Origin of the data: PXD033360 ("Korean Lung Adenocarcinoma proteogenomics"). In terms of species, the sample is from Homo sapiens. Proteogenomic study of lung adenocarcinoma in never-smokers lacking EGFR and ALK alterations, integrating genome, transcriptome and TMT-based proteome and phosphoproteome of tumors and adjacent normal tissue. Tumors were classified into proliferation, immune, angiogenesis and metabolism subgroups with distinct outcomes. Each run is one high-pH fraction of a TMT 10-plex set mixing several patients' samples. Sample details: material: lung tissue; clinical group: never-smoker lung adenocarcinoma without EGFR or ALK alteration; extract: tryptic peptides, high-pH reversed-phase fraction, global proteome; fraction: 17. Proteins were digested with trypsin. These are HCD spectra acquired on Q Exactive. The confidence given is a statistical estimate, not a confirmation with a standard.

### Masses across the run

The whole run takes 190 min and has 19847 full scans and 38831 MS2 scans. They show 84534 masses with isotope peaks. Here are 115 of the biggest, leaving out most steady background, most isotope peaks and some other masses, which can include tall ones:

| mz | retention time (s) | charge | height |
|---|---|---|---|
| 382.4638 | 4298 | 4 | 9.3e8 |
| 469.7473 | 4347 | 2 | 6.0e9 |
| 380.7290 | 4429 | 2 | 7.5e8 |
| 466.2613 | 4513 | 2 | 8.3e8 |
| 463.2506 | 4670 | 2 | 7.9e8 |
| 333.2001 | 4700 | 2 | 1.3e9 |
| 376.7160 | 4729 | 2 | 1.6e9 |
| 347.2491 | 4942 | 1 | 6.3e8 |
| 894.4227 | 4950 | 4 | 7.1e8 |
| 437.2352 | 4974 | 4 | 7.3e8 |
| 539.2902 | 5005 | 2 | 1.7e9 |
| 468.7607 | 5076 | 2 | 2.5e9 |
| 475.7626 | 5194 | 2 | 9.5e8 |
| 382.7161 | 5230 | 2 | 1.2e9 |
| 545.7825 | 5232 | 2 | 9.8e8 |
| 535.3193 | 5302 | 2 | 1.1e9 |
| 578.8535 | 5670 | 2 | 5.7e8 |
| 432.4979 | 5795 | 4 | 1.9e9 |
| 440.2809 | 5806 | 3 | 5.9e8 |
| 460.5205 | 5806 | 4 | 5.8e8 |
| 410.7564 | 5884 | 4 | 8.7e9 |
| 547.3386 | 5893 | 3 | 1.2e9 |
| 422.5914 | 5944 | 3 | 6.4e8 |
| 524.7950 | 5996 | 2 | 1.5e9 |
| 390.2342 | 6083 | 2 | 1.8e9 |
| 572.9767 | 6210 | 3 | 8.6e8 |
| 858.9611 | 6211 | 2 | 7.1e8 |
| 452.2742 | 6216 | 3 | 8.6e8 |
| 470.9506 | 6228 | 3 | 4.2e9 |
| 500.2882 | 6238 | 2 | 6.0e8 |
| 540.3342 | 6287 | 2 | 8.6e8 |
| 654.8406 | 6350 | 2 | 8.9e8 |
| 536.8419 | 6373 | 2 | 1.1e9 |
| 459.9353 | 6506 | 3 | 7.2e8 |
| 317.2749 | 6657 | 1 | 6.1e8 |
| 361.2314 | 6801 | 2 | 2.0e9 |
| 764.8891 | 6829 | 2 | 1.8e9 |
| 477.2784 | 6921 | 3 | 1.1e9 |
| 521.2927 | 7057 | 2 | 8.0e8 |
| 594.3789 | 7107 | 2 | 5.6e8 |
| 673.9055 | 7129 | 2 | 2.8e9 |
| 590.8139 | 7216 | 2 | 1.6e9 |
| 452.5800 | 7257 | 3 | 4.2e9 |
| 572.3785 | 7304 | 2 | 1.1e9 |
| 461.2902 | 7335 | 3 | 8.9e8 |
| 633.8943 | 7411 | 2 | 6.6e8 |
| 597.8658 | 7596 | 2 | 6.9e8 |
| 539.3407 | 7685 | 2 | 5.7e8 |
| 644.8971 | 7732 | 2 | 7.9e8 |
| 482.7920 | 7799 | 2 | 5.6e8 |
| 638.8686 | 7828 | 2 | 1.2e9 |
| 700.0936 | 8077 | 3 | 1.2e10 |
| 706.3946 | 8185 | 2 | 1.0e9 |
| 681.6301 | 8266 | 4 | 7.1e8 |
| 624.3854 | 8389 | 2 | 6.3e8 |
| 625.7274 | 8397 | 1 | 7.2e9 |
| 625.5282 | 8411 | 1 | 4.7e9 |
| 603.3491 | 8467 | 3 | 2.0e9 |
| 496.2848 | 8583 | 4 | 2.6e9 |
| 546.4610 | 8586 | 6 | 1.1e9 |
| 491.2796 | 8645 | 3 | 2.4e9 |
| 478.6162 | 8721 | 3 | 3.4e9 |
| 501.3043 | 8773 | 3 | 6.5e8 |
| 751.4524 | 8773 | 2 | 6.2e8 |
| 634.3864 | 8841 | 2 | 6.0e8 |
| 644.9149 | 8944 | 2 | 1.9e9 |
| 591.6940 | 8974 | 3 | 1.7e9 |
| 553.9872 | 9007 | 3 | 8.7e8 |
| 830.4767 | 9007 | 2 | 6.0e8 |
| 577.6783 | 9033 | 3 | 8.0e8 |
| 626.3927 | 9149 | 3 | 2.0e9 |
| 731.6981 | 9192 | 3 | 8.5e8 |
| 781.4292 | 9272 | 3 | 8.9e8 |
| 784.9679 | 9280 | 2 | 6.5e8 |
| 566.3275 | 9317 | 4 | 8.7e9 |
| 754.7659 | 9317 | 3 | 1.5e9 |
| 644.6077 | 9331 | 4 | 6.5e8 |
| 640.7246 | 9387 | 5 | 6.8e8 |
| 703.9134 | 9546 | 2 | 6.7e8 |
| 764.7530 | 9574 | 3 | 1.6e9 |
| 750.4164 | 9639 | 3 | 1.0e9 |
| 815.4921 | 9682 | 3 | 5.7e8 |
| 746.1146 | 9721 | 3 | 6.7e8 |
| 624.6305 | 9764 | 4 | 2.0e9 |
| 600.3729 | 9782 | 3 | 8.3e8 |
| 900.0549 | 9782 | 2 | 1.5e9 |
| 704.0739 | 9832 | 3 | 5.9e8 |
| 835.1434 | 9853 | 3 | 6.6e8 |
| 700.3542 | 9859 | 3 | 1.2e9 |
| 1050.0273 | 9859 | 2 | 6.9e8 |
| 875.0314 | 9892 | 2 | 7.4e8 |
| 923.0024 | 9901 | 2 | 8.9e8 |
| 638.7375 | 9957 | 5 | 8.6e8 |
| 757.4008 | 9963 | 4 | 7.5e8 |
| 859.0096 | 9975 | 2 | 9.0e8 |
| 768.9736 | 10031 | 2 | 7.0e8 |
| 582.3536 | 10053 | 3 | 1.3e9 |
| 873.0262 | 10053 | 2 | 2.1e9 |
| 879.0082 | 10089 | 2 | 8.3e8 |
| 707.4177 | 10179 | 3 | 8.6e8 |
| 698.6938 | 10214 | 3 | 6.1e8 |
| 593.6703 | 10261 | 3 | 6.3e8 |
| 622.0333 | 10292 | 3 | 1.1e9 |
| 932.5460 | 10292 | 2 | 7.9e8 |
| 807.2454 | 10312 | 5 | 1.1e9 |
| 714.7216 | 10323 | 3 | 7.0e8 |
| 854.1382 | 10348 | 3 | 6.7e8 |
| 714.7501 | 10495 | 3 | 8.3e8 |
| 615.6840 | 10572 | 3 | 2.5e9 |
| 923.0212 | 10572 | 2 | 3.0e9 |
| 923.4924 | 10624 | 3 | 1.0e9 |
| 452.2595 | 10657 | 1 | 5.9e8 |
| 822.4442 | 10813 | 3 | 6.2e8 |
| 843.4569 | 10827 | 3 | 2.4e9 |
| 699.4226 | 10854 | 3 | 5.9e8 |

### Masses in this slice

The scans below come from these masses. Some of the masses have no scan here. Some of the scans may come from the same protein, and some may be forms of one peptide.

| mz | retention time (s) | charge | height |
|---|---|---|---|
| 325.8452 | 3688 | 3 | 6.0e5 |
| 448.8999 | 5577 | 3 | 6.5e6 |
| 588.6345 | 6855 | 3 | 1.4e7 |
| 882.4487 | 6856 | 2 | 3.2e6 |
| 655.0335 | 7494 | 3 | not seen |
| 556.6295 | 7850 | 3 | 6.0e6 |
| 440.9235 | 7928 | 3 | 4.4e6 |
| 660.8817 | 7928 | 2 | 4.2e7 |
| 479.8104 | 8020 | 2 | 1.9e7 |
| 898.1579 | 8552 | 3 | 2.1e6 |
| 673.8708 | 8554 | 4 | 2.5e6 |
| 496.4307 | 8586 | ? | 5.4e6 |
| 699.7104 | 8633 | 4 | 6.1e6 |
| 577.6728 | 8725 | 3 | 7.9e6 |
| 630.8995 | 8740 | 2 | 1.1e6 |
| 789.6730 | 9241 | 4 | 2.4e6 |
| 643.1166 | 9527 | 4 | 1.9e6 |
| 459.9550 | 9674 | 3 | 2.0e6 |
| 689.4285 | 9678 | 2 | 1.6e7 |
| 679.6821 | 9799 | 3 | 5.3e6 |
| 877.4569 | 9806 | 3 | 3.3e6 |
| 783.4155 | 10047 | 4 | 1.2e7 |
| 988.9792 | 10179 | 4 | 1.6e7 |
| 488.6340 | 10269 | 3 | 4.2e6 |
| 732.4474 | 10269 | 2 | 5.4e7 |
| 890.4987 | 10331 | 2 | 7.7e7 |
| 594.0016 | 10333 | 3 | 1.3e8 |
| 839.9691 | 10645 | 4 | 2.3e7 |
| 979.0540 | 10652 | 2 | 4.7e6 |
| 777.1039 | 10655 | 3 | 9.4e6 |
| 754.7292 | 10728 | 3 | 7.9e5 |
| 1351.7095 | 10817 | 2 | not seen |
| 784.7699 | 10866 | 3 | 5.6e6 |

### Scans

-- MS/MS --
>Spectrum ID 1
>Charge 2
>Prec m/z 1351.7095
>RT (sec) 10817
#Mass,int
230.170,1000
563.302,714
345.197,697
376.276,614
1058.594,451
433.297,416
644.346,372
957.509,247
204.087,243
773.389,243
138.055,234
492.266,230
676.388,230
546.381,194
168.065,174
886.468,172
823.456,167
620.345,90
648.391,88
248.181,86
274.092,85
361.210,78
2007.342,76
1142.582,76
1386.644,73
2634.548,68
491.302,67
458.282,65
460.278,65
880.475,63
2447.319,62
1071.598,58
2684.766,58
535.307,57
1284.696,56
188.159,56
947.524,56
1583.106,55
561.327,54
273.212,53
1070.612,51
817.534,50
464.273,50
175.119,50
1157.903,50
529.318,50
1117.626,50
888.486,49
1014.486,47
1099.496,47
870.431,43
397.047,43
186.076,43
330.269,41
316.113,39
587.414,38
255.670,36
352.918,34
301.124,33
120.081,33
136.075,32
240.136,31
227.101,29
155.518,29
Annotated peaks:
376.28: y(1) +K(+229.16)
433.30: y(2) +G
546.38: y(3) +L
817.53: y(6) +GTL
345.20: b(1) +(+229.16)-D
492.27: b(2) +F
563.30: b(3) +A
676.39: b(4) +I
823.46: b(5) +F
880.48: b(6) +G
1142.58: b(8) +FD
1386.64: b(10) +ED
464.27: a(2)
535.31: a(3)
648.39: a(4)
120.08: imm(F)
230.17: intact tag
Assignment: (+229.16)-DFAIFGFDEDLQQEGTLLGK(+229.16) picked at isotope +1
Est. probability: 98%

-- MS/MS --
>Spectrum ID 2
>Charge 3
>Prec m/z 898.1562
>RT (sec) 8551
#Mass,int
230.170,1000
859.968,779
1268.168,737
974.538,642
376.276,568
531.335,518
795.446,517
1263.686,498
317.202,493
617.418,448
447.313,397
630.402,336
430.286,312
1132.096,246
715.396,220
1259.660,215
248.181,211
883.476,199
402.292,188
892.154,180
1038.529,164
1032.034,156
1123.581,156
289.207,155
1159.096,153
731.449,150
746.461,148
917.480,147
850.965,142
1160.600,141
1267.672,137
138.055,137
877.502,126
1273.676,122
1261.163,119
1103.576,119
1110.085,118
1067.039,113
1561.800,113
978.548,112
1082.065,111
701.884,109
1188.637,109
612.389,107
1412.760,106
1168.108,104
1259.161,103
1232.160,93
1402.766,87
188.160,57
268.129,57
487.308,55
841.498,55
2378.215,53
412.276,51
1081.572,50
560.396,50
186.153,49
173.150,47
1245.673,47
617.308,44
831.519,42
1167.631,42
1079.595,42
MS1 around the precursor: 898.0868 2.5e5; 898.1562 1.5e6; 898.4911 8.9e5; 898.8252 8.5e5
Annotated peaks:
376.28: y(1) +K(+229.16)
447.31: y(2) +A
560.40: y(3) +L
617.42: y(4) +G
746.46: y(5) +E
877.50: y(6) +M
978.55: y(7) +T
1079.60: y(8) +T
1263.69: y(10) +PS
795.45: y(13)²⁺ +GIR
859.97: y(14)²⁺ +E
917.48: y(15)²⁺ +D
1032.03: y(17)²⁺ +TQ
1081.57: y(18)²⁺ +V
1132.10: y(19)²⁺ +T
1188.64: y(20)²⁺ +I
317.20: b(1) +(+229.16)-S
430.29: b(2) +I
531.34: b(3) +T
630.40: b(4) +V
731.45: b(5) +T
974.54: b(7) +QD
1103.58: b(8) +E
1160.60: b(9) +G
1273.68: b(10) +I
715.40: b(11)²⁺ +R
1038.53: b(17)²⁺
1067.04: b(18)²⁺ +G
1123.58: b(19)²⁺ +L
1159.10: b(20)²⁺ +A
1245.67: y(10)-H2O
1402.77: y(11)-NH3
701.88: y(11)-NH3²⁺
850.97: y(14)-H2O²⁺
412.28: b(2)-H2O
612.39: b(4)-H2O
841.50: b(6)-H2O
1412.76: b(11)-NH3
289.21: a(1)
402.29: a(2)
892.15: parent-H2O³⁺
230.17: intact tag
1082.07: y(18)²⁺ iso1
Assignment: (+229.16)-SITVTQDEGIRPSTTMEGLAK(+229.16)
Est. probability: 99%

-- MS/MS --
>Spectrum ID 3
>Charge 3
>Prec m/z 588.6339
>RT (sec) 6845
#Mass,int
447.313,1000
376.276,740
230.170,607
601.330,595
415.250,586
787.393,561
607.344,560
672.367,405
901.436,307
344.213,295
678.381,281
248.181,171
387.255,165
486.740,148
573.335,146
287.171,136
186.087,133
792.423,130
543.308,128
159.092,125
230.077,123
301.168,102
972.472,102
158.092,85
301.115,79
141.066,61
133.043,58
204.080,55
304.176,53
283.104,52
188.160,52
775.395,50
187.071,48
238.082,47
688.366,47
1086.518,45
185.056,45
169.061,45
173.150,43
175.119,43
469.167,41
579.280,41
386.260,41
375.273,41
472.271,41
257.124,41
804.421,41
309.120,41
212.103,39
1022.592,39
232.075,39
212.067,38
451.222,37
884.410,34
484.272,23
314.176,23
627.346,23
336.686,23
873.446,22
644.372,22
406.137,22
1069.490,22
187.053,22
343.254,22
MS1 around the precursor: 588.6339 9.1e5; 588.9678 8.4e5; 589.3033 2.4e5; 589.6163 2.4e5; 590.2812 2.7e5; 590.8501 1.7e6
Annotated peaks:
376.28: y(1) +K(+229.16)
447.31: y(2) +A
607.34: y(3) +C(+57.02)
304.18: y(3)²⁺
678.38: y(4) +A
792.42: y(5) +N
344.21: b(1) +(+229.16)-N
415.25: b(2) +A
601.33: b(3) +W
672.37: b(4) +A
787.39: b(5) +D
901.44: b(6) +N
972.47: b(7) +A
1086.52: b(8) +N
775.40: y(5)-NH3
884.41: b(6)-NH3
1069.49: b(8)-NH3
387.26: a(2)
573.34: a(3)
644.37: a(4)
873.45: a(6)
158.09: internal-NA-CO
186.09: internal-NA
187.07: internal-AD
204.08: internal-AC(+57.02)-CO
230.08: internal-DN
232.08: internal-AC(+57.02)
257.12: internal-ANA
301.12: internal-ADN
133.04: imm(C(cam))
159.09: imm(W)
230.17: intact tag
Assignment: (+229.16)-NAWADNANAC(+57.02)AK(+229.16)
Est. probability: 99%

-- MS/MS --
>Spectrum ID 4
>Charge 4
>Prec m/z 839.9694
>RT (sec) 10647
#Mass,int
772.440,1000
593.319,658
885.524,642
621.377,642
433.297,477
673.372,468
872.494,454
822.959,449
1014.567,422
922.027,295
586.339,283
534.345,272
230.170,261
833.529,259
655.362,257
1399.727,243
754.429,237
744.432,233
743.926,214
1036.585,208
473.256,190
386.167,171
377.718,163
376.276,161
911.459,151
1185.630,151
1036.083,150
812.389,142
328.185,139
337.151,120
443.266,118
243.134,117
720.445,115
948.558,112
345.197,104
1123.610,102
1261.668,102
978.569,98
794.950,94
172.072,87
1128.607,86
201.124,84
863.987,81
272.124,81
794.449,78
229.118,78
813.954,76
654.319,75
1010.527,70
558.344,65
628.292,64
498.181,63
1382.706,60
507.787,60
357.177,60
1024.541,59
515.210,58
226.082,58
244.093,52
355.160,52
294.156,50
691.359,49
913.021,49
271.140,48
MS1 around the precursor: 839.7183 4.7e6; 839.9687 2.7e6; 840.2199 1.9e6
Annotated peaks:
376.28: y(1) +K(+229.16)
433.30: y(2) +G
534.35: y(3) +T
621.38: y(4) +S
720.45: y(5) +V
833.53: y(6) +L
948.56: y(7) +D
743.93: y(12)²⁺
794.45: y(13)²⁺ +T
822.96: y(14)²⁺ +G
872.49: y(15)²⁺ +V
922.03: y(16)²⁺ +V
978.57: y(17)²⁺ +I
1036.08: y(18)²⁺ +D
345.20: b(1) +(+229.16)-D
473.26: b(2) +Q
586.34: b(3) +L
673.37: b(4) +S
772.44: b(5) +V
885.52: b(6) +L
1014.57: b(7) +E
1128.61: b(8) +N
1185.63: b(9) +G
1399.73: b(11) +VD
1261.67: b(22)²⁺
813.95: y(14)-H2O²⁺
863.99: y(15)-NH3²⁺
913.02: y(16)-H2O²⁺
655.36: b(4)-H2O
754.43: b(5)-H2O
1382.71: b(11)-NH3
558.34: a(3)
172.07: internal-NG
201.12: internal-LS
226.08: internal-EN-H2O
229.12: internal-DI
243.13: internal-LE
244.09: internal-EN
271.14: internal-NGV
272.12: internal-GVD
328.19: internal-VDI
357.18: internal-LEN
386.17: internal-NGVD
654.32: internal-PGRLDD
230.17: intact tag
744.43: y(12)²⁺ iso1
794.95: y(13)²⁺ iso1
1036.59: y(18)²⁺ iso1
Assignment: (+229.16)-DQLSVLENGVDIVVGTPGRLDDLVSTGK(+229.16) picked at isotope +2
Est. probability: 99%

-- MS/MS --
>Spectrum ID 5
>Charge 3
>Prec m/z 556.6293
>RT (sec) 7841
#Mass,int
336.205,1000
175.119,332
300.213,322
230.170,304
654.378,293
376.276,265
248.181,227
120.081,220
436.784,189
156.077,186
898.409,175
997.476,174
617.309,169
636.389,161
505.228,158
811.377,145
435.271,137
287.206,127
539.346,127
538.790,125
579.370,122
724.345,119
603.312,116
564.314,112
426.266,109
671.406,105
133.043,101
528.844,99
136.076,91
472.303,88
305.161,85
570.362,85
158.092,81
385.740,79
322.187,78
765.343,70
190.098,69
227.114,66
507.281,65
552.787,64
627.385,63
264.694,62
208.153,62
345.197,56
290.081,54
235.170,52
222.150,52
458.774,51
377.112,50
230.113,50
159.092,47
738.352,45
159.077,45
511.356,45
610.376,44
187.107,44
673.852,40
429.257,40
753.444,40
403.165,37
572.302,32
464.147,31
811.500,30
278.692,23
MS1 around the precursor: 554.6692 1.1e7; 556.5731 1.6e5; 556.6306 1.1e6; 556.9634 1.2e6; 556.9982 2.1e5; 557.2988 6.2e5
Annotated peaks:
175.12: y(1) +R
322.19: y(2) +F
435.27: y(3) +I
564.31: y(4) +E
724.35: y(5) +C(+57.02)
811.38: y(6) +S
898.41: y(7) +S
997.48: y(8) +V
222.15: b(2)²⁺ +(+229.16)-RG
278.69: b(3)²⁺ +L
671.41: b(4) +D
336.21: b(4)²⁺
385.74: b(5)²⁺ +V
429.26: b(6)²⁺ +S
552.79: b(8)²⁺ +SC(+57.02)
617.31: b(9)²⁺ +E
673.85: b(10)²⁺ +I
158.09: y(1)-NH3
305.16: y(2)-NH3
426.27: b(2)-NH3
539.35: b(3)-NH3
654.38: b(4)-NH3
753.44: b(5)-NH3
187.11: internal-VS
290.08: internal-C(+57.02)E
377.11: internal-SC(+57.02)E
403.17: internal-C(+57.02)EI
464.15: internal-SSC(+57.02)E
120.08: imm(F)
133.04: imm(C(cam))
230.17: intact tag
Assignment: (+229.16)-RGLDVSSC(+57.02)EIFR
Est. probability: 99%

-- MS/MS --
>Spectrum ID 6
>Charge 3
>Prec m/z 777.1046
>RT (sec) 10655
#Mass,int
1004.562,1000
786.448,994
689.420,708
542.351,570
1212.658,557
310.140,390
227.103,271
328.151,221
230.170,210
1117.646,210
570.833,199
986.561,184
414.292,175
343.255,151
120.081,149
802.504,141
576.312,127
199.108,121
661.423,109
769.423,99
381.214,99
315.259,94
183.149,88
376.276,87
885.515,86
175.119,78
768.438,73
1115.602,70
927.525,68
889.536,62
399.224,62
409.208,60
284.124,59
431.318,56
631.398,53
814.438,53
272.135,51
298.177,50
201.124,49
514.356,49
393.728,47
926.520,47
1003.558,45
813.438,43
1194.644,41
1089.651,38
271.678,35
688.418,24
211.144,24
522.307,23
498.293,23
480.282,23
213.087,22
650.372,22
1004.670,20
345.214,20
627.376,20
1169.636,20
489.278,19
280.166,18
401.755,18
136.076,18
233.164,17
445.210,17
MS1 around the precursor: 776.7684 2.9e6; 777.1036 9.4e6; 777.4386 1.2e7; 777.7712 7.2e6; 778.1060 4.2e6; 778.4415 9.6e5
Annotated peaks:
175.12: y(1) +R
489.28: y(4) +TVN
576.31: y(5) +S
786.45: y(7) +PL
393.73: y(7)²⁺
885.52: y(8) +V
986.56: y(9) +T
1115.60: y(10) +E
1212.66: y(11) +P
343.26: b(1) +(+229.16)-I
414.29: b(2) +A
542.35: b(3) +Q
689.42: b(4) +F
802.50: b(5) +L
889.54: b(6) +S
1004.56: b(7) +D
1117.65: b(8) +I
272.14: y(2)-NH3
768.44: y(7)-H2O
769.42: y(7)-NH3
1194.64: y(11)-H2O
315.26: a(1)
514.36: a(3)
661.42: a(4)
1089.65: a(8)
183.15: internal-IP-CO
199.11: internal-PE-CO
201.12: internal-LS
211.14: internal-IP
227.10: internal-PE
280.17: internal-TVP-H2O
298.18: internal-TVP
310.14: internal-PET-H2O
328.15: internal-PET
399.22: internal-PLST
498.29: internal-PLSTV
120.08: imm(F)
230.17: intact tag
Assignment: (+229.16)-IAQFLSDIPETVPLSTVNR
Est. probability: 99%

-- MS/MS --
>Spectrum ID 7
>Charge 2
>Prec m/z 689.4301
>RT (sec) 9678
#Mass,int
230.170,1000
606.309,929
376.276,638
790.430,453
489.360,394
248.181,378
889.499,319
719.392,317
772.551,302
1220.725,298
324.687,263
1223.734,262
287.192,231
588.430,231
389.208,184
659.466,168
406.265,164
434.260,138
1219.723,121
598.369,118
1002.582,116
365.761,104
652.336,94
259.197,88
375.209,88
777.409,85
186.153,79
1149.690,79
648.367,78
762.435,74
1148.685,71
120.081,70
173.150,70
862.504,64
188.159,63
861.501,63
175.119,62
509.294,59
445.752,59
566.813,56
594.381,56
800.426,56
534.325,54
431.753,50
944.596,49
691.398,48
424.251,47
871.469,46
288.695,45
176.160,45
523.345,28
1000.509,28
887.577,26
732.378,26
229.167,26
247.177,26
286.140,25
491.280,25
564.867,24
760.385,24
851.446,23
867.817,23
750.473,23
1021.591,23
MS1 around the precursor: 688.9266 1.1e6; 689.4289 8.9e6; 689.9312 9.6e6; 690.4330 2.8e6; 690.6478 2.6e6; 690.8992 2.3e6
Annotated peaks:
376.28: y(1) +K(+229.16)
489.36: y(2) +L
588.43: y(3) +V
659.47: y(4) +A
772.55: y(5) +L
887.58: y(6) +D
944.60: y(7) +G
287.19: b(1) +(+229.16)-G
434.26: b(2) +F
491.28: b(3) +G
606.31: b(4) +D
719.39: b(5) +L
790.43: b(6) +A
889.50: b(7) +V
1002.58: b(8) +L
259.20: a(1)
406.27: a(2)
691.40: a(5)
762.44: a(6)
861.50: a(7)
286.14: internal-GDL
120.08: imm(F)
230.17: intact tag
862.50: a(7) iso1
Assignment: (+229.16)-GFGDLAVLK(+229.16)
Est. probability: 99%

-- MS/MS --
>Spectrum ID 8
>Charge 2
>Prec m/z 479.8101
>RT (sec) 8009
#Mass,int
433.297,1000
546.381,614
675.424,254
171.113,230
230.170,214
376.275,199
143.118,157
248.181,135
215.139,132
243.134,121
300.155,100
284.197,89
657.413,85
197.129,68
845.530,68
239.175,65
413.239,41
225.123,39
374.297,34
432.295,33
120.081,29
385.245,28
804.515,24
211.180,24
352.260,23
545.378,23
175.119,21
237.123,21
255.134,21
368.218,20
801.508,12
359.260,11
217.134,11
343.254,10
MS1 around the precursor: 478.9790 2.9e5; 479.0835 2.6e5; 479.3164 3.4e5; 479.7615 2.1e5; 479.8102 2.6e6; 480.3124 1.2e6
Annotated peaks:
376.28: y(1) +K(+229.16)
433.30: y(2) +G
546.38: y(3) +L
675.42: y(4) +E
845.53: y(6) +GL
171.11: b(2) +LG
284.20: b(3) +L
413.24: b(4) +E
657.41: y(4)-H2O
143.12: a(2)
385.25: a(4)
215.14: internal-LE-CO
225.12: internal-LE-H2O
243.13: internal-LE
300.16: internal-GLE
230.17: intact tag
Assignment: LGLELGK(+229.16)
Est. probability: 99%

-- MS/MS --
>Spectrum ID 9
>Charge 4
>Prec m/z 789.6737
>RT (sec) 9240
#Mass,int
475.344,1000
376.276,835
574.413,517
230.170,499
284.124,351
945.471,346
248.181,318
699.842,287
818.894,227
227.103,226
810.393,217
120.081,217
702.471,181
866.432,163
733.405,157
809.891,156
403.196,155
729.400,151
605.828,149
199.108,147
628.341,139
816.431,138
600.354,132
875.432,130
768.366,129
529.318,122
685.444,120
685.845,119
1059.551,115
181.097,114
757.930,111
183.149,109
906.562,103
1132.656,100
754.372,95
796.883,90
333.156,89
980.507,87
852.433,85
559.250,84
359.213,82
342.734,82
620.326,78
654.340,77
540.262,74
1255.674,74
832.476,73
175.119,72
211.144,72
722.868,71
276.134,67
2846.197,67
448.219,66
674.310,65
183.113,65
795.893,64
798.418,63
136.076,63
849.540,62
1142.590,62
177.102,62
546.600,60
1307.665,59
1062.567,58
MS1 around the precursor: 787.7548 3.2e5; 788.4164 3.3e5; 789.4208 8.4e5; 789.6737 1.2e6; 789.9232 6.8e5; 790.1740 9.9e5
Annotated peaks:
376.28: y(1) +K(+229.16)
475.34: y(2) +V
574.41: y(3) +V
702.47: y(4) +Q
849.54: y(5) +F
906.56: y(6) +G
1132.66: y(8) +PE
359.21: b(1) +(+229.16)-E
529.32: b(3) +GL
600.35: b(4) +A
729.40: b(5) +E
816.43: b(6) +S
945.47: b(7) +E
685.44: y(4)-NH3
798.42: b(6)-H2O
183.15: internal-LP-CO
199.11: internal-EP-CO
211.14: internal-LP
227.10: internal-EP
276.13: internal-FQ
284.12: internal-PEG
333.16: internal-GFQ
559.25: internal-PEGFQ
120.08: imm(F)
230.17: intact tag
Assignment: (+229.16)-EGLAESEPM(+15.99)IC(+57.02)HTLPLPEGFQVVK(+229.16)
Est. probability: 90%

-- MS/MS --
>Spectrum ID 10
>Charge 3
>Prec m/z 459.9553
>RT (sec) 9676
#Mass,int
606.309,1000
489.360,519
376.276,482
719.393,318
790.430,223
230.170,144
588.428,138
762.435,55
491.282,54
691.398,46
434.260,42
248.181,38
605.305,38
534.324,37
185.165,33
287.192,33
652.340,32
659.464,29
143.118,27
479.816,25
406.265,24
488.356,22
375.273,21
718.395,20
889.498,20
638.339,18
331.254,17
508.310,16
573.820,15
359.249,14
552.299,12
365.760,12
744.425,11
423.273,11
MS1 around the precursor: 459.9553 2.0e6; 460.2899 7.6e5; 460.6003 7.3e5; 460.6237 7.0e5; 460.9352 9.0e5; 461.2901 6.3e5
Same neutral mass as scan 7, in a different charge state and at about the same time. Recurring here: scan 7's b(4), b(5), b(6), b(7), y(1), y(2), y(3) and y(4).
Annotated peaks:
376.28: y(1) +K(+229.16)
489.36: y(2) +L
588.43: y(3) +V
659.46: y(4) +A
287.19: b(1) +(+229.16)-G
434.26: b(2) +F
491.28: b(3) +G
606.31: b(4) +D
719.39: b(5) +L
790.43: b(6) +A
889.50: b(7) +V
359.25: y(1)-NH3
406.27: a(2)
691.40: a(5)
762.44: a(6)
230.17: intact tag
Assignment: (+229.16)-GFGDLAVLK(+229.16)
Est. probability: 99%

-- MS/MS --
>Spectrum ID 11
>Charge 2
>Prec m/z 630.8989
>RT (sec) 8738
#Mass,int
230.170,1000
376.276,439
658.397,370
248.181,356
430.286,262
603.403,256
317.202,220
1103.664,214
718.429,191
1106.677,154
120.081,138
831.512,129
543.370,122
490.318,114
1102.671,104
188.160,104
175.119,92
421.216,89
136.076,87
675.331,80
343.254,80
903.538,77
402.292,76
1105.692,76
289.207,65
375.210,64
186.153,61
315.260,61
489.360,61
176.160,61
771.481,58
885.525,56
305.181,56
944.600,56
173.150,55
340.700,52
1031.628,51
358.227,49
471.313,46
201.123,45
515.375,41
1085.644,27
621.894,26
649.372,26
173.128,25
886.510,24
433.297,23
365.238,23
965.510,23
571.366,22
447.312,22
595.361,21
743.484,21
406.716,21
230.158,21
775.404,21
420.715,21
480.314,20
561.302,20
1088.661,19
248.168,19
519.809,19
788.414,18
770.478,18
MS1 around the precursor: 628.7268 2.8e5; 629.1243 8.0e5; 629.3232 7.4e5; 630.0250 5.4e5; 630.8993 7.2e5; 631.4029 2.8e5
Annotated peaks:
376.28: y(1) +K(+229.16)
490.32: y(2) +N
603.40: y(3) +L
718.43: y(4) +D
831.51: y(5) +I
944.60: y(6) +L
317.20: b(1) +(+229.16)-S
430.29: b(2) +L
543.37: b(3) +I
658.40: b(4) +D
771.48: b(5) +L
885.53: b(6) +N
289.21: a(1)
402.29: a(2)
515.38: a(3)
743.48: a(5)
621.89: parent-H2O²⁺
230.17: intact tag
Assignment: (+229.16)-SLIDLNK(+229.16)
Est. probability: 80%
Alternatives: (+229.16)-SLLDLNK(+229.16), 15%

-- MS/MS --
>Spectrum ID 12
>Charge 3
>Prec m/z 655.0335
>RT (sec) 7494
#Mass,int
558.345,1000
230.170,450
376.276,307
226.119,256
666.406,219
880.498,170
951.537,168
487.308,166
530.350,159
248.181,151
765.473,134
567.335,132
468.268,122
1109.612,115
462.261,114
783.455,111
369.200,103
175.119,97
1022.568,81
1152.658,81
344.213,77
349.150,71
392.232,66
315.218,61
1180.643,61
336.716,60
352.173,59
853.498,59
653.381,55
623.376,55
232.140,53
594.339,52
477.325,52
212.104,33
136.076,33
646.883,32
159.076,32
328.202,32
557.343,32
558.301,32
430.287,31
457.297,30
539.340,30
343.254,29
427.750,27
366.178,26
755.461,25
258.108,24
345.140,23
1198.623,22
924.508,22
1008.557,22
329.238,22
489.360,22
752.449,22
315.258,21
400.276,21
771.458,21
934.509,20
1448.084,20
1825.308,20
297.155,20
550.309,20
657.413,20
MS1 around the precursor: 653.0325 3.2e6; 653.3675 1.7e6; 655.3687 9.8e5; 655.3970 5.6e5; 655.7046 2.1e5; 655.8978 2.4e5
Annotated peaks:
175.12: y(1) +R
232.14: y(2) +G
369.20: y(3) +H
468.27: y(4) +V
567.34: y(5) +V
666.41: y(6) +V
765.47: y(7) +V
880.50: y(8) +D
951.54: y(9) +A
1022.57: y(10) +A
1109.61: y(11) +S
1180.64: y(12) +A
343.25: b(1) +(+229.16)-L
430.29: b(2) +S
487.31: b(3) +G
558.35: b(4) +A
783.46: b(6) +PQ
1198.62: b(11)
352.17: y(3)-NH3
550.31: y(5)-NH3
934.51: y(9)-NH3
315.26: a(1)
530.35: a(4)
755.46: a(6)
159.08: internal-AS
226.12: internal-PQ
258.11: internal-AAD
297.16: internal-APQ
345.14: internal-SAAD
230.17: intact tag
Assignment: (+229.16)-LSGAPQASAADVVVVHGR
Est. probability: 99%

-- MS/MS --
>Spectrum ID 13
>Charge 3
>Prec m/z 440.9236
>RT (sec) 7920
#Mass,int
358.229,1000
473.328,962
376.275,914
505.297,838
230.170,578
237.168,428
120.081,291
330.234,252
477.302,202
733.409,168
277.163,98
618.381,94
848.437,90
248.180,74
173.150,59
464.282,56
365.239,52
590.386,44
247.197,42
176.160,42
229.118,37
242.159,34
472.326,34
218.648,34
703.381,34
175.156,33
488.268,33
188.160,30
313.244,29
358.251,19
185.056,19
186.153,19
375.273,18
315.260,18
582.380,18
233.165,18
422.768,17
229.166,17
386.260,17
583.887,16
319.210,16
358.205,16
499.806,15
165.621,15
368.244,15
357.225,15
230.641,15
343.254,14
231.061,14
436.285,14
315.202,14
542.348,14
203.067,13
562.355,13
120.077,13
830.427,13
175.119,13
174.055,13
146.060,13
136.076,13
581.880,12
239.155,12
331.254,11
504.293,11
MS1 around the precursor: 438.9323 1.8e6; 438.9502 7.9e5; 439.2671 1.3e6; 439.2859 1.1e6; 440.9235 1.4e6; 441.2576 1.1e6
Annotated peaks:
376.28: y(1) +K(+229.16)
473.33: y(2) +P
237.17: y(2)²⁺
703.38: y(4) +DD
358.23: b(1) +(+229.16)-Q
505.30: b(2) +F
618.38: b(3) +L
733.41: b(4) +D
848.44: b(5) +D
488.27: b(2)-NH3
830.43: b(5)-H2O
330.23: a(1)
477.30: a(2)
590.39: a(3)
203.07: internal-DD-CO
229.12: internal-LD
231.06: internal-DD
120.08: imm(F)
230.17: intact tag
Assignment: (+229.16)-QFLDDPK(+229.16)
Est. probability: 99%

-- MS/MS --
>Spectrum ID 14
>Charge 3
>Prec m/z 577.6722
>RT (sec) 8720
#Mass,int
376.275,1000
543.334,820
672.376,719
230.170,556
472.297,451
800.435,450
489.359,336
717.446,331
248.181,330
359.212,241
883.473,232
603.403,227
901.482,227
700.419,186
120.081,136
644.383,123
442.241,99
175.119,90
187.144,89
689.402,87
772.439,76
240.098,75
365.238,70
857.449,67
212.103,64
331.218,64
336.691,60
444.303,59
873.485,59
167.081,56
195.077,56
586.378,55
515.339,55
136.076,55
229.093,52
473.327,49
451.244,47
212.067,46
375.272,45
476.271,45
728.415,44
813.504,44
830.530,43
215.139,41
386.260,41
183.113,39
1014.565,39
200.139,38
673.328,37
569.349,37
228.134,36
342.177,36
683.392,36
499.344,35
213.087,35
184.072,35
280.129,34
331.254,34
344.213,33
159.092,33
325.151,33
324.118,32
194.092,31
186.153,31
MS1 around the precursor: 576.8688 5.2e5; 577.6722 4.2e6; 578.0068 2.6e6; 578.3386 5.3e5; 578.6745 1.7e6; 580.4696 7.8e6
Annotated peaks:
376.28: y(1) +K(+229.16)
489.36: y(2) +I
603.40: y(3) +N
717.45: y(4) +N
830.53: y(5) +L
359.21: b(1) +(+229.16)-E
472.30: b(2) +L
543.33: b(3) +A
672.38: b(4) +E
800.44: b(5) +Q
901.48: b(6) +T
1014.57: b(7) +L
586.38: y(3)-NH3
700.42: y(4)-NH3
813.50: y(5)-NH3
883.47: b(6)-H2O
331.22: a(1)
444.30: a(2)
515.34: a(3)
644.38: a(4)
772.44: a(5)
873.49: a(6)
187.14: internal-TL-CO
200.14: internal-LN-CO
215.14: internal-TL
228.13: internal-LN
229.09: internal-NN
342.18: internal-LNN
230.17: intact tag
Assignment: (+229.16)-ELAEQTLNNIK(+229.16)
Est. probability: 99%

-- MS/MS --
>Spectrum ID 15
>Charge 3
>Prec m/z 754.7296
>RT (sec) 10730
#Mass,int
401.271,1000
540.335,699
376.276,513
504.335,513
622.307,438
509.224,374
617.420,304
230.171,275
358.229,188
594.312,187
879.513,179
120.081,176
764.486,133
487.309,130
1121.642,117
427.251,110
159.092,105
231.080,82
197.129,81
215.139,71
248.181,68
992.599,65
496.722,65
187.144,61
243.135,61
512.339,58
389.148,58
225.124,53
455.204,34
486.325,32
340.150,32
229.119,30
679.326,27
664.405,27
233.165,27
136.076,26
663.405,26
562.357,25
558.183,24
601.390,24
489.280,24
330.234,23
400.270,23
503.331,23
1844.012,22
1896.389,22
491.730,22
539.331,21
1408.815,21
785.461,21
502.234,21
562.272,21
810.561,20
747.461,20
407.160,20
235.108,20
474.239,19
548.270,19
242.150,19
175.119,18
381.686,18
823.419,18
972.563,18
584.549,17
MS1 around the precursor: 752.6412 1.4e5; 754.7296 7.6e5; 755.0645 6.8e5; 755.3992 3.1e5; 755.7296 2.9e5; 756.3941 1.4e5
Annotated peaks:
376.28: y(1) +K(+229.16)
504.34: y(2) +Q
617.42: y(3) +L
764.49: y(4) +F
879.51: y(5) +D
992.60: y(6) +I
1121.64: y(7) +E
358.23: b(1) +(+229.16)-Q
509.22: b(2) +C(+47.98)
622.31: b(3) +I
679.33: b(4) +G
486.33: y(2)-H2O
487.31: y(2)-NH3
747.46: y(4)-NH3
330.23: a(1)
594.31: a(3)
187.14: internal-TI-CO
197.13: internal-TI-H2O
215.14: internal-TI
225.12: internal-IE-H2O
229.12: internal-ID
242.15: internal-LQ
243.14: internal-IE
407.16: internal-GTM(+15.99)T
120.08: imm(F)
230.17: intact tag
Assignment: (+229.16)-QC(+47.98)IGTM(+15.99)TIEIDFLQK(+229.16)
Est. probability: 90%

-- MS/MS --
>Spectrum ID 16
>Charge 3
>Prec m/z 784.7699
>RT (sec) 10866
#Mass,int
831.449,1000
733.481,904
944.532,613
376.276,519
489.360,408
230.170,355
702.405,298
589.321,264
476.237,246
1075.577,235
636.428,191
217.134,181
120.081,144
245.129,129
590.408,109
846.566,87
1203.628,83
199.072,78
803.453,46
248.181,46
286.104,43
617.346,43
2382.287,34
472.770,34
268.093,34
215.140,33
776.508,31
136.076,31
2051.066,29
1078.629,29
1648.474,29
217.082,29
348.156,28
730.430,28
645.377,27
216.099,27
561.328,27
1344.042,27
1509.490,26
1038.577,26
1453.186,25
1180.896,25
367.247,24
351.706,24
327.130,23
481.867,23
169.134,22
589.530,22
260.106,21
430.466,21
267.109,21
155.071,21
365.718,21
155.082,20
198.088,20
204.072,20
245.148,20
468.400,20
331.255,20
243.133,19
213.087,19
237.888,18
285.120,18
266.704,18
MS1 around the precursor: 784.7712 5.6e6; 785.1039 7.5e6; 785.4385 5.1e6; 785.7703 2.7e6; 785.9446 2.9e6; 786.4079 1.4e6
Annotated peaks:
376.28: y(1) +K(+229.16)
489.36: y(2) +I
636.43: y(3) +F
733.48: y(4) +P
367.25: y(4)²⁺
846.57: y(5) +L
476.24: b(2) +(+229.16)-MD
589.32: b(3) +L
702.41: b(4) +I
831.45: b(5) +E
944.53: b(6) +L
1075.58: b(7) +M
1203.63: b(8) +Q
561.33: a(3)
803.45: a(5)
198.09: internal-QS-H2O
199.07: internal-SE-H2O
215.14: internal-IE-CO
216.10: internal-QS
217.08: internal-SE
217.13: internal-PF-CO
243.13: internal-IE
245.13: internal-PF
260.11: internal-MQ
120.08: imm(F)
230.17: intact tag
Assignment: (+229.16)-MDLIELMQSSELPFIK(+229.16)
Est. probability: 99%

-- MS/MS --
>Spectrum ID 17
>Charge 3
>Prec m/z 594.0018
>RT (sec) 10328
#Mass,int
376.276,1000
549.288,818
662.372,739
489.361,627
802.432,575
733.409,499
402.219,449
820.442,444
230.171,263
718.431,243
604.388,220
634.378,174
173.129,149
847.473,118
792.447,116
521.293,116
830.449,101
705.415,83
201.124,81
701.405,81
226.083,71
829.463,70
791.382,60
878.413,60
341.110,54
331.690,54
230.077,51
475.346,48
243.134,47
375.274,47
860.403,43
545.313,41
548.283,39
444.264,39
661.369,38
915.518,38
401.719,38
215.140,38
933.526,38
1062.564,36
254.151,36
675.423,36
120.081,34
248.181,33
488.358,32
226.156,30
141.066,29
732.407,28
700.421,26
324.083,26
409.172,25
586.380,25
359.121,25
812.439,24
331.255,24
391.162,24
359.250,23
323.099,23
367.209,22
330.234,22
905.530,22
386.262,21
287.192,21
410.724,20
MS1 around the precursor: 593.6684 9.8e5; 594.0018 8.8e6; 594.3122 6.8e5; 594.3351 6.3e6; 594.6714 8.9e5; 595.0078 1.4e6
Annotated peaks:
376.28: y(1) +K(+229.16)
489.36: y(2) +I
604.39: y(3) +D
718.43: y(4) +N
847.47: y(5) +E
287.19: b(1) +(+229.16)-G
402.22: b(2) +D
549.29: b(3) +F
662.37: b(4) +L
733.41: b(5) +A
820.44: b(6) +S
933.53: b(7) +L
1062.56: b(8) +E
359.25: y(1)-NH3
586.38: y(3)-H2O
700.42: y(4)-H2O
701.41: y(4)-NH3
829.46: y(5)-H2O
830.45: y(5)-NH3
802.43: b(6)-H2O
915.52: b(7)-H2O
521.29: a(3)
634.38: a(4)
705.42: a(5)
792.45: a(6)
905.53: a(7)
173.13: internal-SL-CO
201.12: internal-SL
215.14: internal-LE-CO
230.08: internal-ND
243.13: internal-LE
341.11: internal-END-H2O
359.12: internal-END
120.08: imm(F)
230.17: intact tag
Assignment: (+229.16)-GDFLASLENDIK(+229.16)
Est. probability: 99%

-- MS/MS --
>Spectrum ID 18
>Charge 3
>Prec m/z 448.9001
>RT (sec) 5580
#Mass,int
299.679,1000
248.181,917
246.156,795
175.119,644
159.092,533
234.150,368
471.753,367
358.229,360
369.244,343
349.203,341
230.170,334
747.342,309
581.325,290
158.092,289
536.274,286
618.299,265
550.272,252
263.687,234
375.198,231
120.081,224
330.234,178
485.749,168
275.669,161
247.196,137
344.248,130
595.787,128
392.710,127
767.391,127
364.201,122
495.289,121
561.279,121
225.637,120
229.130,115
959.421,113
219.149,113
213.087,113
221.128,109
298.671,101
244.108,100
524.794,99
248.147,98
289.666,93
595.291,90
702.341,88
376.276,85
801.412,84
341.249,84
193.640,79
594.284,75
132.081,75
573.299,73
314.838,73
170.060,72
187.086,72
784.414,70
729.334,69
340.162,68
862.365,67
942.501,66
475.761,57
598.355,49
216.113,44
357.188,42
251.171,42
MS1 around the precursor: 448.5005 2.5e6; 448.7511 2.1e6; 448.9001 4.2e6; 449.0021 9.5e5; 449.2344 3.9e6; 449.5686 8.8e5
Annotated peaks:
175.12: y(1) +R
246.16: y(2) +A
375.20: y(3) +E
561.28: y(4) +W
618.30: y(5) +G
747.34: y(6) +E
862.37: y(7) +D
959.42: y(8) +P
193.64: b(1)²⁺ +(+229.16)-R
598.36: b(3) +PD
299.68: b(3)²⁺
364.20: b(4)²⁺ +E
784.41: b(5) +G
392.71: b(5)²⁺
485.75: b(6)²⁺ +W
550.27: b(7)²⁺ +E
158.09: y(1)-NH3
229.13: y(2)-NH3
357.19: y(3)-H2O
729.33: y(6)-H2O
581.33: b(3)-NH3
767.39: b(5)-NH3
213.09: internal-PD
216.11: internal-GW-CO
244.11: internal-GW
159.09: imm(W)
230.17: intact tag
Assignment: (+229.16)-RPDEGWEAR
Est. probability: 99%

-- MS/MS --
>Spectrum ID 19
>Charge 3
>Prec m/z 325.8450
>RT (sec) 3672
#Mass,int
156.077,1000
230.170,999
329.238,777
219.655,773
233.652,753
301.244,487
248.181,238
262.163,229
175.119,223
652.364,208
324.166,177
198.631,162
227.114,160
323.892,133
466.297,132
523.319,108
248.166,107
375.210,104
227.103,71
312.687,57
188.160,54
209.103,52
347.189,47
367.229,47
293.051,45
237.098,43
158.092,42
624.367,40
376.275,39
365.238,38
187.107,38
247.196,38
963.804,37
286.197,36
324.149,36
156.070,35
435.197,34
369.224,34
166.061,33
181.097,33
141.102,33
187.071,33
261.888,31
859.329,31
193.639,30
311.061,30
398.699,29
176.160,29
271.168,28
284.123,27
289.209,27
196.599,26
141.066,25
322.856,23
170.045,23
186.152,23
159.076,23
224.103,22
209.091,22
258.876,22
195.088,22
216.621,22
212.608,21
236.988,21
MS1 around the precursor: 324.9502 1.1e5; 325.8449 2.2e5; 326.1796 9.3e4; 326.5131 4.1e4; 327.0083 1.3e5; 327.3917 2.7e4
Annotated peaks:
156.08: y(1) +H
227.11: y(2) +A
324.17: y(3) +P
324.15: y(6)²⁺ +HGE
329.24: b(1) +(+229.16)-V
466.30: b(2) +H
233.65: b(2)²⁺
523.32: b(3) +G
262.16: b(3)²⁺
652.36: b(4) +E
375.21: b(5)²⁺ +P
209.10: y(2)-H2O
435.20: y(4)-H2O
301.24: a(1)
624.37: a(4)
159.08: internal-GE-CO
187.07: internal-GE
195.09: internal-HG
209.09: internal-EP-H2O
227.10: internal-EP
284.12: internal-GEP
230.17: intact tag
Assignment: (+229.16)-VHGEPAH
Est. probability: 99%

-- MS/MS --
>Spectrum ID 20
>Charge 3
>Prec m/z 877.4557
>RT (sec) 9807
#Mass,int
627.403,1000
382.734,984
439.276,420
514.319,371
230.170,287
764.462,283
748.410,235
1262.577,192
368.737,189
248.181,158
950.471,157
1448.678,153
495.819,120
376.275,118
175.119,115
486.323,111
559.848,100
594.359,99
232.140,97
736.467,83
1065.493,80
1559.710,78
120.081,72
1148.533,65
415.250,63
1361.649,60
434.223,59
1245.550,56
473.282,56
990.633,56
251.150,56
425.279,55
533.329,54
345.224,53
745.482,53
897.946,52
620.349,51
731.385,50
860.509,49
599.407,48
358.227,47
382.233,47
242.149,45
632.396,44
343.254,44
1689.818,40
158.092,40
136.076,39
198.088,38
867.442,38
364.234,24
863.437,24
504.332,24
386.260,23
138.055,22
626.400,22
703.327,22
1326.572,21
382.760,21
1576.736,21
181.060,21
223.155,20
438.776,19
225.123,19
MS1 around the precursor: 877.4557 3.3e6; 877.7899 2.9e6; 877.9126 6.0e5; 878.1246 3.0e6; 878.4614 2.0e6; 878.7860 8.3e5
Annotated peaks:
175.12: y(1) +R
232.14: y(2) +G
345.22: y(3) +L
473.28: y(4) +Q
620.35: y(5) +F
748.41: y(6) +Q
863.44: y(7) +D
950.47: y(8) +S
1065.49: y(9) +D
1326.57: y(11) +NM(+15.99)
358.23: b(1) +(+229.16)-Q
415.25: b(2) +G
514.32: b(3) +V
627.40: b(4) +L
764.46: b(5) +H
382.73: b(5)²⁺
439.28: b(6)²⁺ +L
990.63: b(7) +L
495.82: b(7)²⁺
559.85: b(8)²⁺ +Q
158.09: y(1)-NH3
731.39: y(6)-NH3
1148.53: y(10)-CH4SO
1262.58: y(11)-CH4SO
1361.65: y(12)-CH4SO
1448.68: y(13)-CH4SO
1576.74: y(14)-CH4SO
1689.82: y(15)-CH4SO
594.36: b(9)-H2O²⁺
486.32: a(3)
599.41: a(4)
736.47: a(5)
223.16: internal-LH-CO
242.15: internal-LQ
251.15: internal-LH
364.23: internal-LHL
120.08: imm(F)
230.17: intact tag
Assignment: (+229.16)-QGVLHLLQSVNM(+15.99)DSDQFQLGR
Est. probability: 99%

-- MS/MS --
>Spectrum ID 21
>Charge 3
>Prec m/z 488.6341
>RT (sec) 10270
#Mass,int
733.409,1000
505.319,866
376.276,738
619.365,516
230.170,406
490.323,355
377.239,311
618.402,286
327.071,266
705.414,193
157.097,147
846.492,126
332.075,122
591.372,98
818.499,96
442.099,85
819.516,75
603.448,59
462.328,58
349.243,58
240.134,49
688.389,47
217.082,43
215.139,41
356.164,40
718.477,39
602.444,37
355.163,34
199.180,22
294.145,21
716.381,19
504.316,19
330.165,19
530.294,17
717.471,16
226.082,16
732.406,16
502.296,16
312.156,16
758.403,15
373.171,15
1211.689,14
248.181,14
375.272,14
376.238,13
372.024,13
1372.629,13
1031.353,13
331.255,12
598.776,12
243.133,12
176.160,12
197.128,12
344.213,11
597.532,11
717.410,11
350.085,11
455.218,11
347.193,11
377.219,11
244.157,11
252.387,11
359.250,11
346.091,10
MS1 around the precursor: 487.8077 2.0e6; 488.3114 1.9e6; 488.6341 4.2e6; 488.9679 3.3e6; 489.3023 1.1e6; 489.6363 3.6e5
Annotated peaks:
376.28: y(1) +K(+229.16)
505.32: y(2) +E
618.40: y(3) +L
377.24: b(1) +(+229.16)-F
490.32: b(2) +L
619.37: b(3) +E
733.41: b(4) +N
846.49: b(5) +L
359.25: y(1)-NH3
244.16: y(2)-H2O²⁺
716.38: b(4)-NH3
349.24: a(1)
462.33: a(2)
591.37: a(3)
705.41: a(4)
818.50: a(5)
215.14: internal-LE-CO
243.13: internal-LE
230.17: intact tag
Assignment: (+229.16)-FLENLLEK(+229.16)
Est. probability: 99%

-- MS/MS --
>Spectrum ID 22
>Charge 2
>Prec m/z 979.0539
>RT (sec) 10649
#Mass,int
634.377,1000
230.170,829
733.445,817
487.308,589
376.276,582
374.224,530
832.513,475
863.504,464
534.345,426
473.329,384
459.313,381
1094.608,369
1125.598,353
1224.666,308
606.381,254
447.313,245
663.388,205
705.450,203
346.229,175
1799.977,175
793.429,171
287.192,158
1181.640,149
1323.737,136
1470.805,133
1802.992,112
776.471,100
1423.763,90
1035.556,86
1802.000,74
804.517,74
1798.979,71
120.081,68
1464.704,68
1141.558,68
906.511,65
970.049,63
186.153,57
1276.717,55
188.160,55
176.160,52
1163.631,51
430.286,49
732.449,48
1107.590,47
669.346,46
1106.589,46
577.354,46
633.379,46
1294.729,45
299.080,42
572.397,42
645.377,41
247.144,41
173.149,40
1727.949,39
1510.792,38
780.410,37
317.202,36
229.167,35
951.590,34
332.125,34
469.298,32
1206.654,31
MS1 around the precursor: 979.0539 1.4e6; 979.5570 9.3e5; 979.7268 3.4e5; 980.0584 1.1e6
Annotated peaks:
376.28: y(1) +K(+229.16)
447.31: y(2) +A
534.35: y(3) +S
663.39: y(4) +E
776.47: y(5) +I
863.50: y(6) +S
1125.60: y(8) +FD
1224.67: y(9) +V
1323.74: y(10) +V
1470.81: y(11) +F
287.19: b(1) +(+229.16)-G
374.22: b(2) +S
487.31: b(3) +I
634.38: b(4) +F
733.45: b(5) +V
832.51: b(6) +V
1094.61: b(8) +FD
1181.64: b(9) +S
1294.73: b(10) +I
1423.76: b(11) +E
1510.79: b(12) +S
430.29: y(2)-NH3
645.38: y(4)-H2O
1107.59: y(8)-H2O
1206.65: y(9)-H2O
469.30: b(3)-H2O
1163.63: b(9)-H2O
1276.72: b(10)-H2O
346.23: a(2)
459.31: a(3)
606.38: a(4)
705.45: a(5)
804.52: a(6)
970.05: parent-H2O²⁺
247.14: internal-FV
120.08: imm(F)
230.17: intact tag
Assignment: (+229.16)-GSIFVVFDSIESAK(+229.16)
Est. probability: 99%

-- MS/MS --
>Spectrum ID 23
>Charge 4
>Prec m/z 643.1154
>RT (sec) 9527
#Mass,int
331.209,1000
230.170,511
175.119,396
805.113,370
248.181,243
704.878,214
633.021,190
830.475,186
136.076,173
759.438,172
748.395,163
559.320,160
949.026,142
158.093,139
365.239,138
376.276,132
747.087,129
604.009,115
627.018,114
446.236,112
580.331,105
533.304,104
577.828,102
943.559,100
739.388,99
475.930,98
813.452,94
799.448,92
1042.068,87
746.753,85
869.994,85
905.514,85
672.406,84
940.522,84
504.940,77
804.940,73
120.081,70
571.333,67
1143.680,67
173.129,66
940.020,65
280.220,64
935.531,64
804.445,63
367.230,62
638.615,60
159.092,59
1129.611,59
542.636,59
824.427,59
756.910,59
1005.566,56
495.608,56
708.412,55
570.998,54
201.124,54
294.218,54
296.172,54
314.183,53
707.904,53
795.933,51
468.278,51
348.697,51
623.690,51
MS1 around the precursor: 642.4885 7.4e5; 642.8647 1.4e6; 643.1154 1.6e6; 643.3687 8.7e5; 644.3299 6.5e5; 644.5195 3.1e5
Annotated peaks:
175.12: y(1) +R
331.21: y(3) +GV
446.24: y(4) +D
559.32: y(5) +L
672.41: y(6) +L
759.44: y(7) +S
830.48: y(8) +A
943.56: y(9) +L
1143.68: y(11) +SL
707.90: y(13)²⁺ +RD
294.22: b(1)²⁺ +(+229.16)-K(+229.16)
577.83: b(6)²⁺
475.93: b(8)³⁺ +RD
756.91: b(9)²⁺ +S
504.94: b(9)³⁺
813.45: b(10)²⁺ +L
542.64: b(10)³⁺
869.99: b(11)²⁺ +L
580.33: b(11)³⁺
905.51: b(12)²⁺ +A
604.01: b(12)³⁺
949.03: b(13)²⁺ +S
633.02: b(13)³⁺
1005.57: b(14)²⁺ +L
708.41: b(15)³⁺ +L
746.75: b(16)³⁺ +D
158.09: y(1)-NH3
314.18: y(3)-NH3
704.88: b(8)-NH3²⁺
748.40: b(9)-NH3²⁺
804.45: b(10)-H2O²⁺
804.94: b(10)-NH3²⁺
940.02: b(13)-H2O²⁺
940.52: b(13)-NH3²⁺
638.62: parent-NH3⁴⁺
173.13: internal-SL-CO
201.12: internal-SL
136.08: imm(Y)
230.17: intact tag
747.09: b(16)³⁺ iso1
Assignment: (+229.16)-K(+229.16)YSSTERDSLLASLLDGVR picked at isotope +1
Est. probability: 99%

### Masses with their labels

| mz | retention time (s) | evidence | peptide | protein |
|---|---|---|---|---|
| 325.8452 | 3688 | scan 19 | (+229.16)-VHGEPAH | SUN2 |
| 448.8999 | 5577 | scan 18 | (+229.16)-RPDEGWEAR | SUN2 |
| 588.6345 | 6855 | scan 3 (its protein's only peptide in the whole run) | (+229.16)-NAWADNANAC(+57.02)AK(+229.16) | SACM1L (rests on one peptide) |
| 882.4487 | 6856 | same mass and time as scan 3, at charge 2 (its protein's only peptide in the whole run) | (+229.16)-NAWADNANAC(+57.02)AK(+229.16) | SACM1L (rests on one peptide) |
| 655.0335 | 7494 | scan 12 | (+229.16)-LSGAPQASAADVVVVHGR | ACAA1 |
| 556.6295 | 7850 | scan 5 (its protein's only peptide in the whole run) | (+229.16)-RGLDVSSC(+57.02)EIFR | CORO2A (rests on one peptide) |
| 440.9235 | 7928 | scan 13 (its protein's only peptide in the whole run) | (+229.16)-QFLDDPK(+229.16) | AIF1 (rests on one peptide) |
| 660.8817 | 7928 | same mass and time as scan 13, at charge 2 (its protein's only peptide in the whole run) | (+229.16)-QFLDDPK(+229.16) | AIF1 (rests on one peptide) |
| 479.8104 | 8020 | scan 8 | LGLELGK(+229.16) | PRPS1 (or a close relative) |
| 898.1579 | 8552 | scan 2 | (+229.16)-SITVTQDEGIRPSTTMEGLAK(+229.16) | ACAA1 |
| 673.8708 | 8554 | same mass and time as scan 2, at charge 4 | (+229.16)-SITVTQDEGIRPSTTMEGLAK(+229.16) | ACAA1 |
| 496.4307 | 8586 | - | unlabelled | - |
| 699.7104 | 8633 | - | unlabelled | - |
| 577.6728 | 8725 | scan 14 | (+229.16)-ELAEQTLNNIK(+229.16) | DDX1 |
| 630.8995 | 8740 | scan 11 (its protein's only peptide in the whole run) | (+229.16)-SLIDLNK(+229.16) (I or L uncertain) | SPAG1 (or a close relative) (rests on one peptide) |
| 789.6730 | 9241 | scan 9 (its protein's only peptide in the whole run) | (+229.16)-EGLAESEPM(+15.99)IC(+57.02)HTLPLPEGFQVVK(+229.16) | CTCF (rests on one peptide) |
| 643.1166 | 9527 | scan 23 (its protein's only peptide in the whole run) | (+229.16)-K(+229.16)YSSTERDSLLASLLDGVR picked at isotope +1 | DNAJC13 (rests on one peptide) |
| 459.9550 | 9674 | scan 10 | (+229.16)-GFGDLAVLK(+229.16) | MYO1E (or a close relative) |
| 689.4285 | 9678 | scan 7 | (+229.16)-GFGDLAVLK(+229.16) | MYO1E (or a close relative) |
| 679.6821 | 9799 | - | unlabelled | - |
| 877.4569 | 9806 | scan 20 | (+229.16)-QGVLHLLQSVNM(+15.99)DSDQFQLGR | MYO1E |
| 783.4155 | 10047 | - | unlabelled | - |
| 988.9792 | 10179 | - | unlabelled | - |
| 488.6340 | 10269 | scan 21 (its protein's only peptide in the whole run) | (+229.16)-FLENLLEK(+229.16) | DNAJC13 (rests on one peptide) |
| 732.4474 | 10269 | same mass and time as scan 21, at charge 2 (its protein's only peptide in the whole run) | (+229.16)-FLENLLEK(+229.16) | DNAJC13 (rests on one peptide) |
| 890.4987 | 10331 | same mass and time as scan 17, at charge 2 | (+229.16)-GDFLASLENDIK(+229.16) | NSF |
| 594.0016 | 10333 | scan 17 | (+229.16)-GDFLASLENDIK(+229.16) | NSF |
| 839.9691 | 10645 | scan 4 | (+229.16)-DQLSVLENGVDIVVGTPGRLDDLVSTGK(+229.16) picked at isotope +2 | DDX1 |
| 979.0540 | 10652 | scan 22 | (+229.16)-GSIFVVFDSIESAK(+229.16) | SSB |
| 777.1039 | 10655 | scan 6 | (+229.16)-IAQFLSDIPETVPLSTVNR | ACAA1 |
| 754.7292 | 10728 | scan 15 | (+229.16)-QC(+47.98)IGTM(+15.99)TIEIDFLQK(+229.16) | NSF |
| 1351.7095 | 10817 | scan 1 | (+229.16)-DFAIFGFDEDLQQEGTLLGK(+229.16) picked at isotope +1 | SUN2 |
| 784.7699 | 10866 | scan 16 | (+229.16)-MDLIELMQSSELPFIK(+229.16) | MYO1E |

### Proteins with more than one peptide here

- Scans 1, 18 and 19: 3 peptides of SUN domain-containing protein 2 (SUN2, Q9UH99). These scans cover residues 256-264, 645-664 and 711-717 of its 717 residues.
- Scans 2, 6 and 12: 3 peptides of 3-ketoacyl-CoA thiolase, peroxisomal (ACAA1, P09110). These scans cover residues 27-44, 103-121 and 239-259 of its 424 residues.
- Scans 4 and 14: 2 peptides of ATP-dependent RNA helicase DDX1 (DDX1, Q92499). These scans cover residues 297-307 and 331-358 of its 740 residues.
- Scans 7, 10, 16 and 20: 3 peptides of Unconventional myosin-Ie (MYO1E, Q12965). These scans cover residues 528-543, 653-673 and 902-910 of its 1108 residues. 1 of the peptides could also come from a close relative.
- Scans 15 and 17: 2 peptides of Vesicle-fusing ATPase (NSF, P46459). These scans cover residues 90-104 and 478-489 of its 744 residues.
- Scans 21 and 23: 2 peptides of DnaJ homolog subfamily C member 13 (DNAJC13, O75165). These scans cover residues 305-323 and 507-514 of its 2243 residues.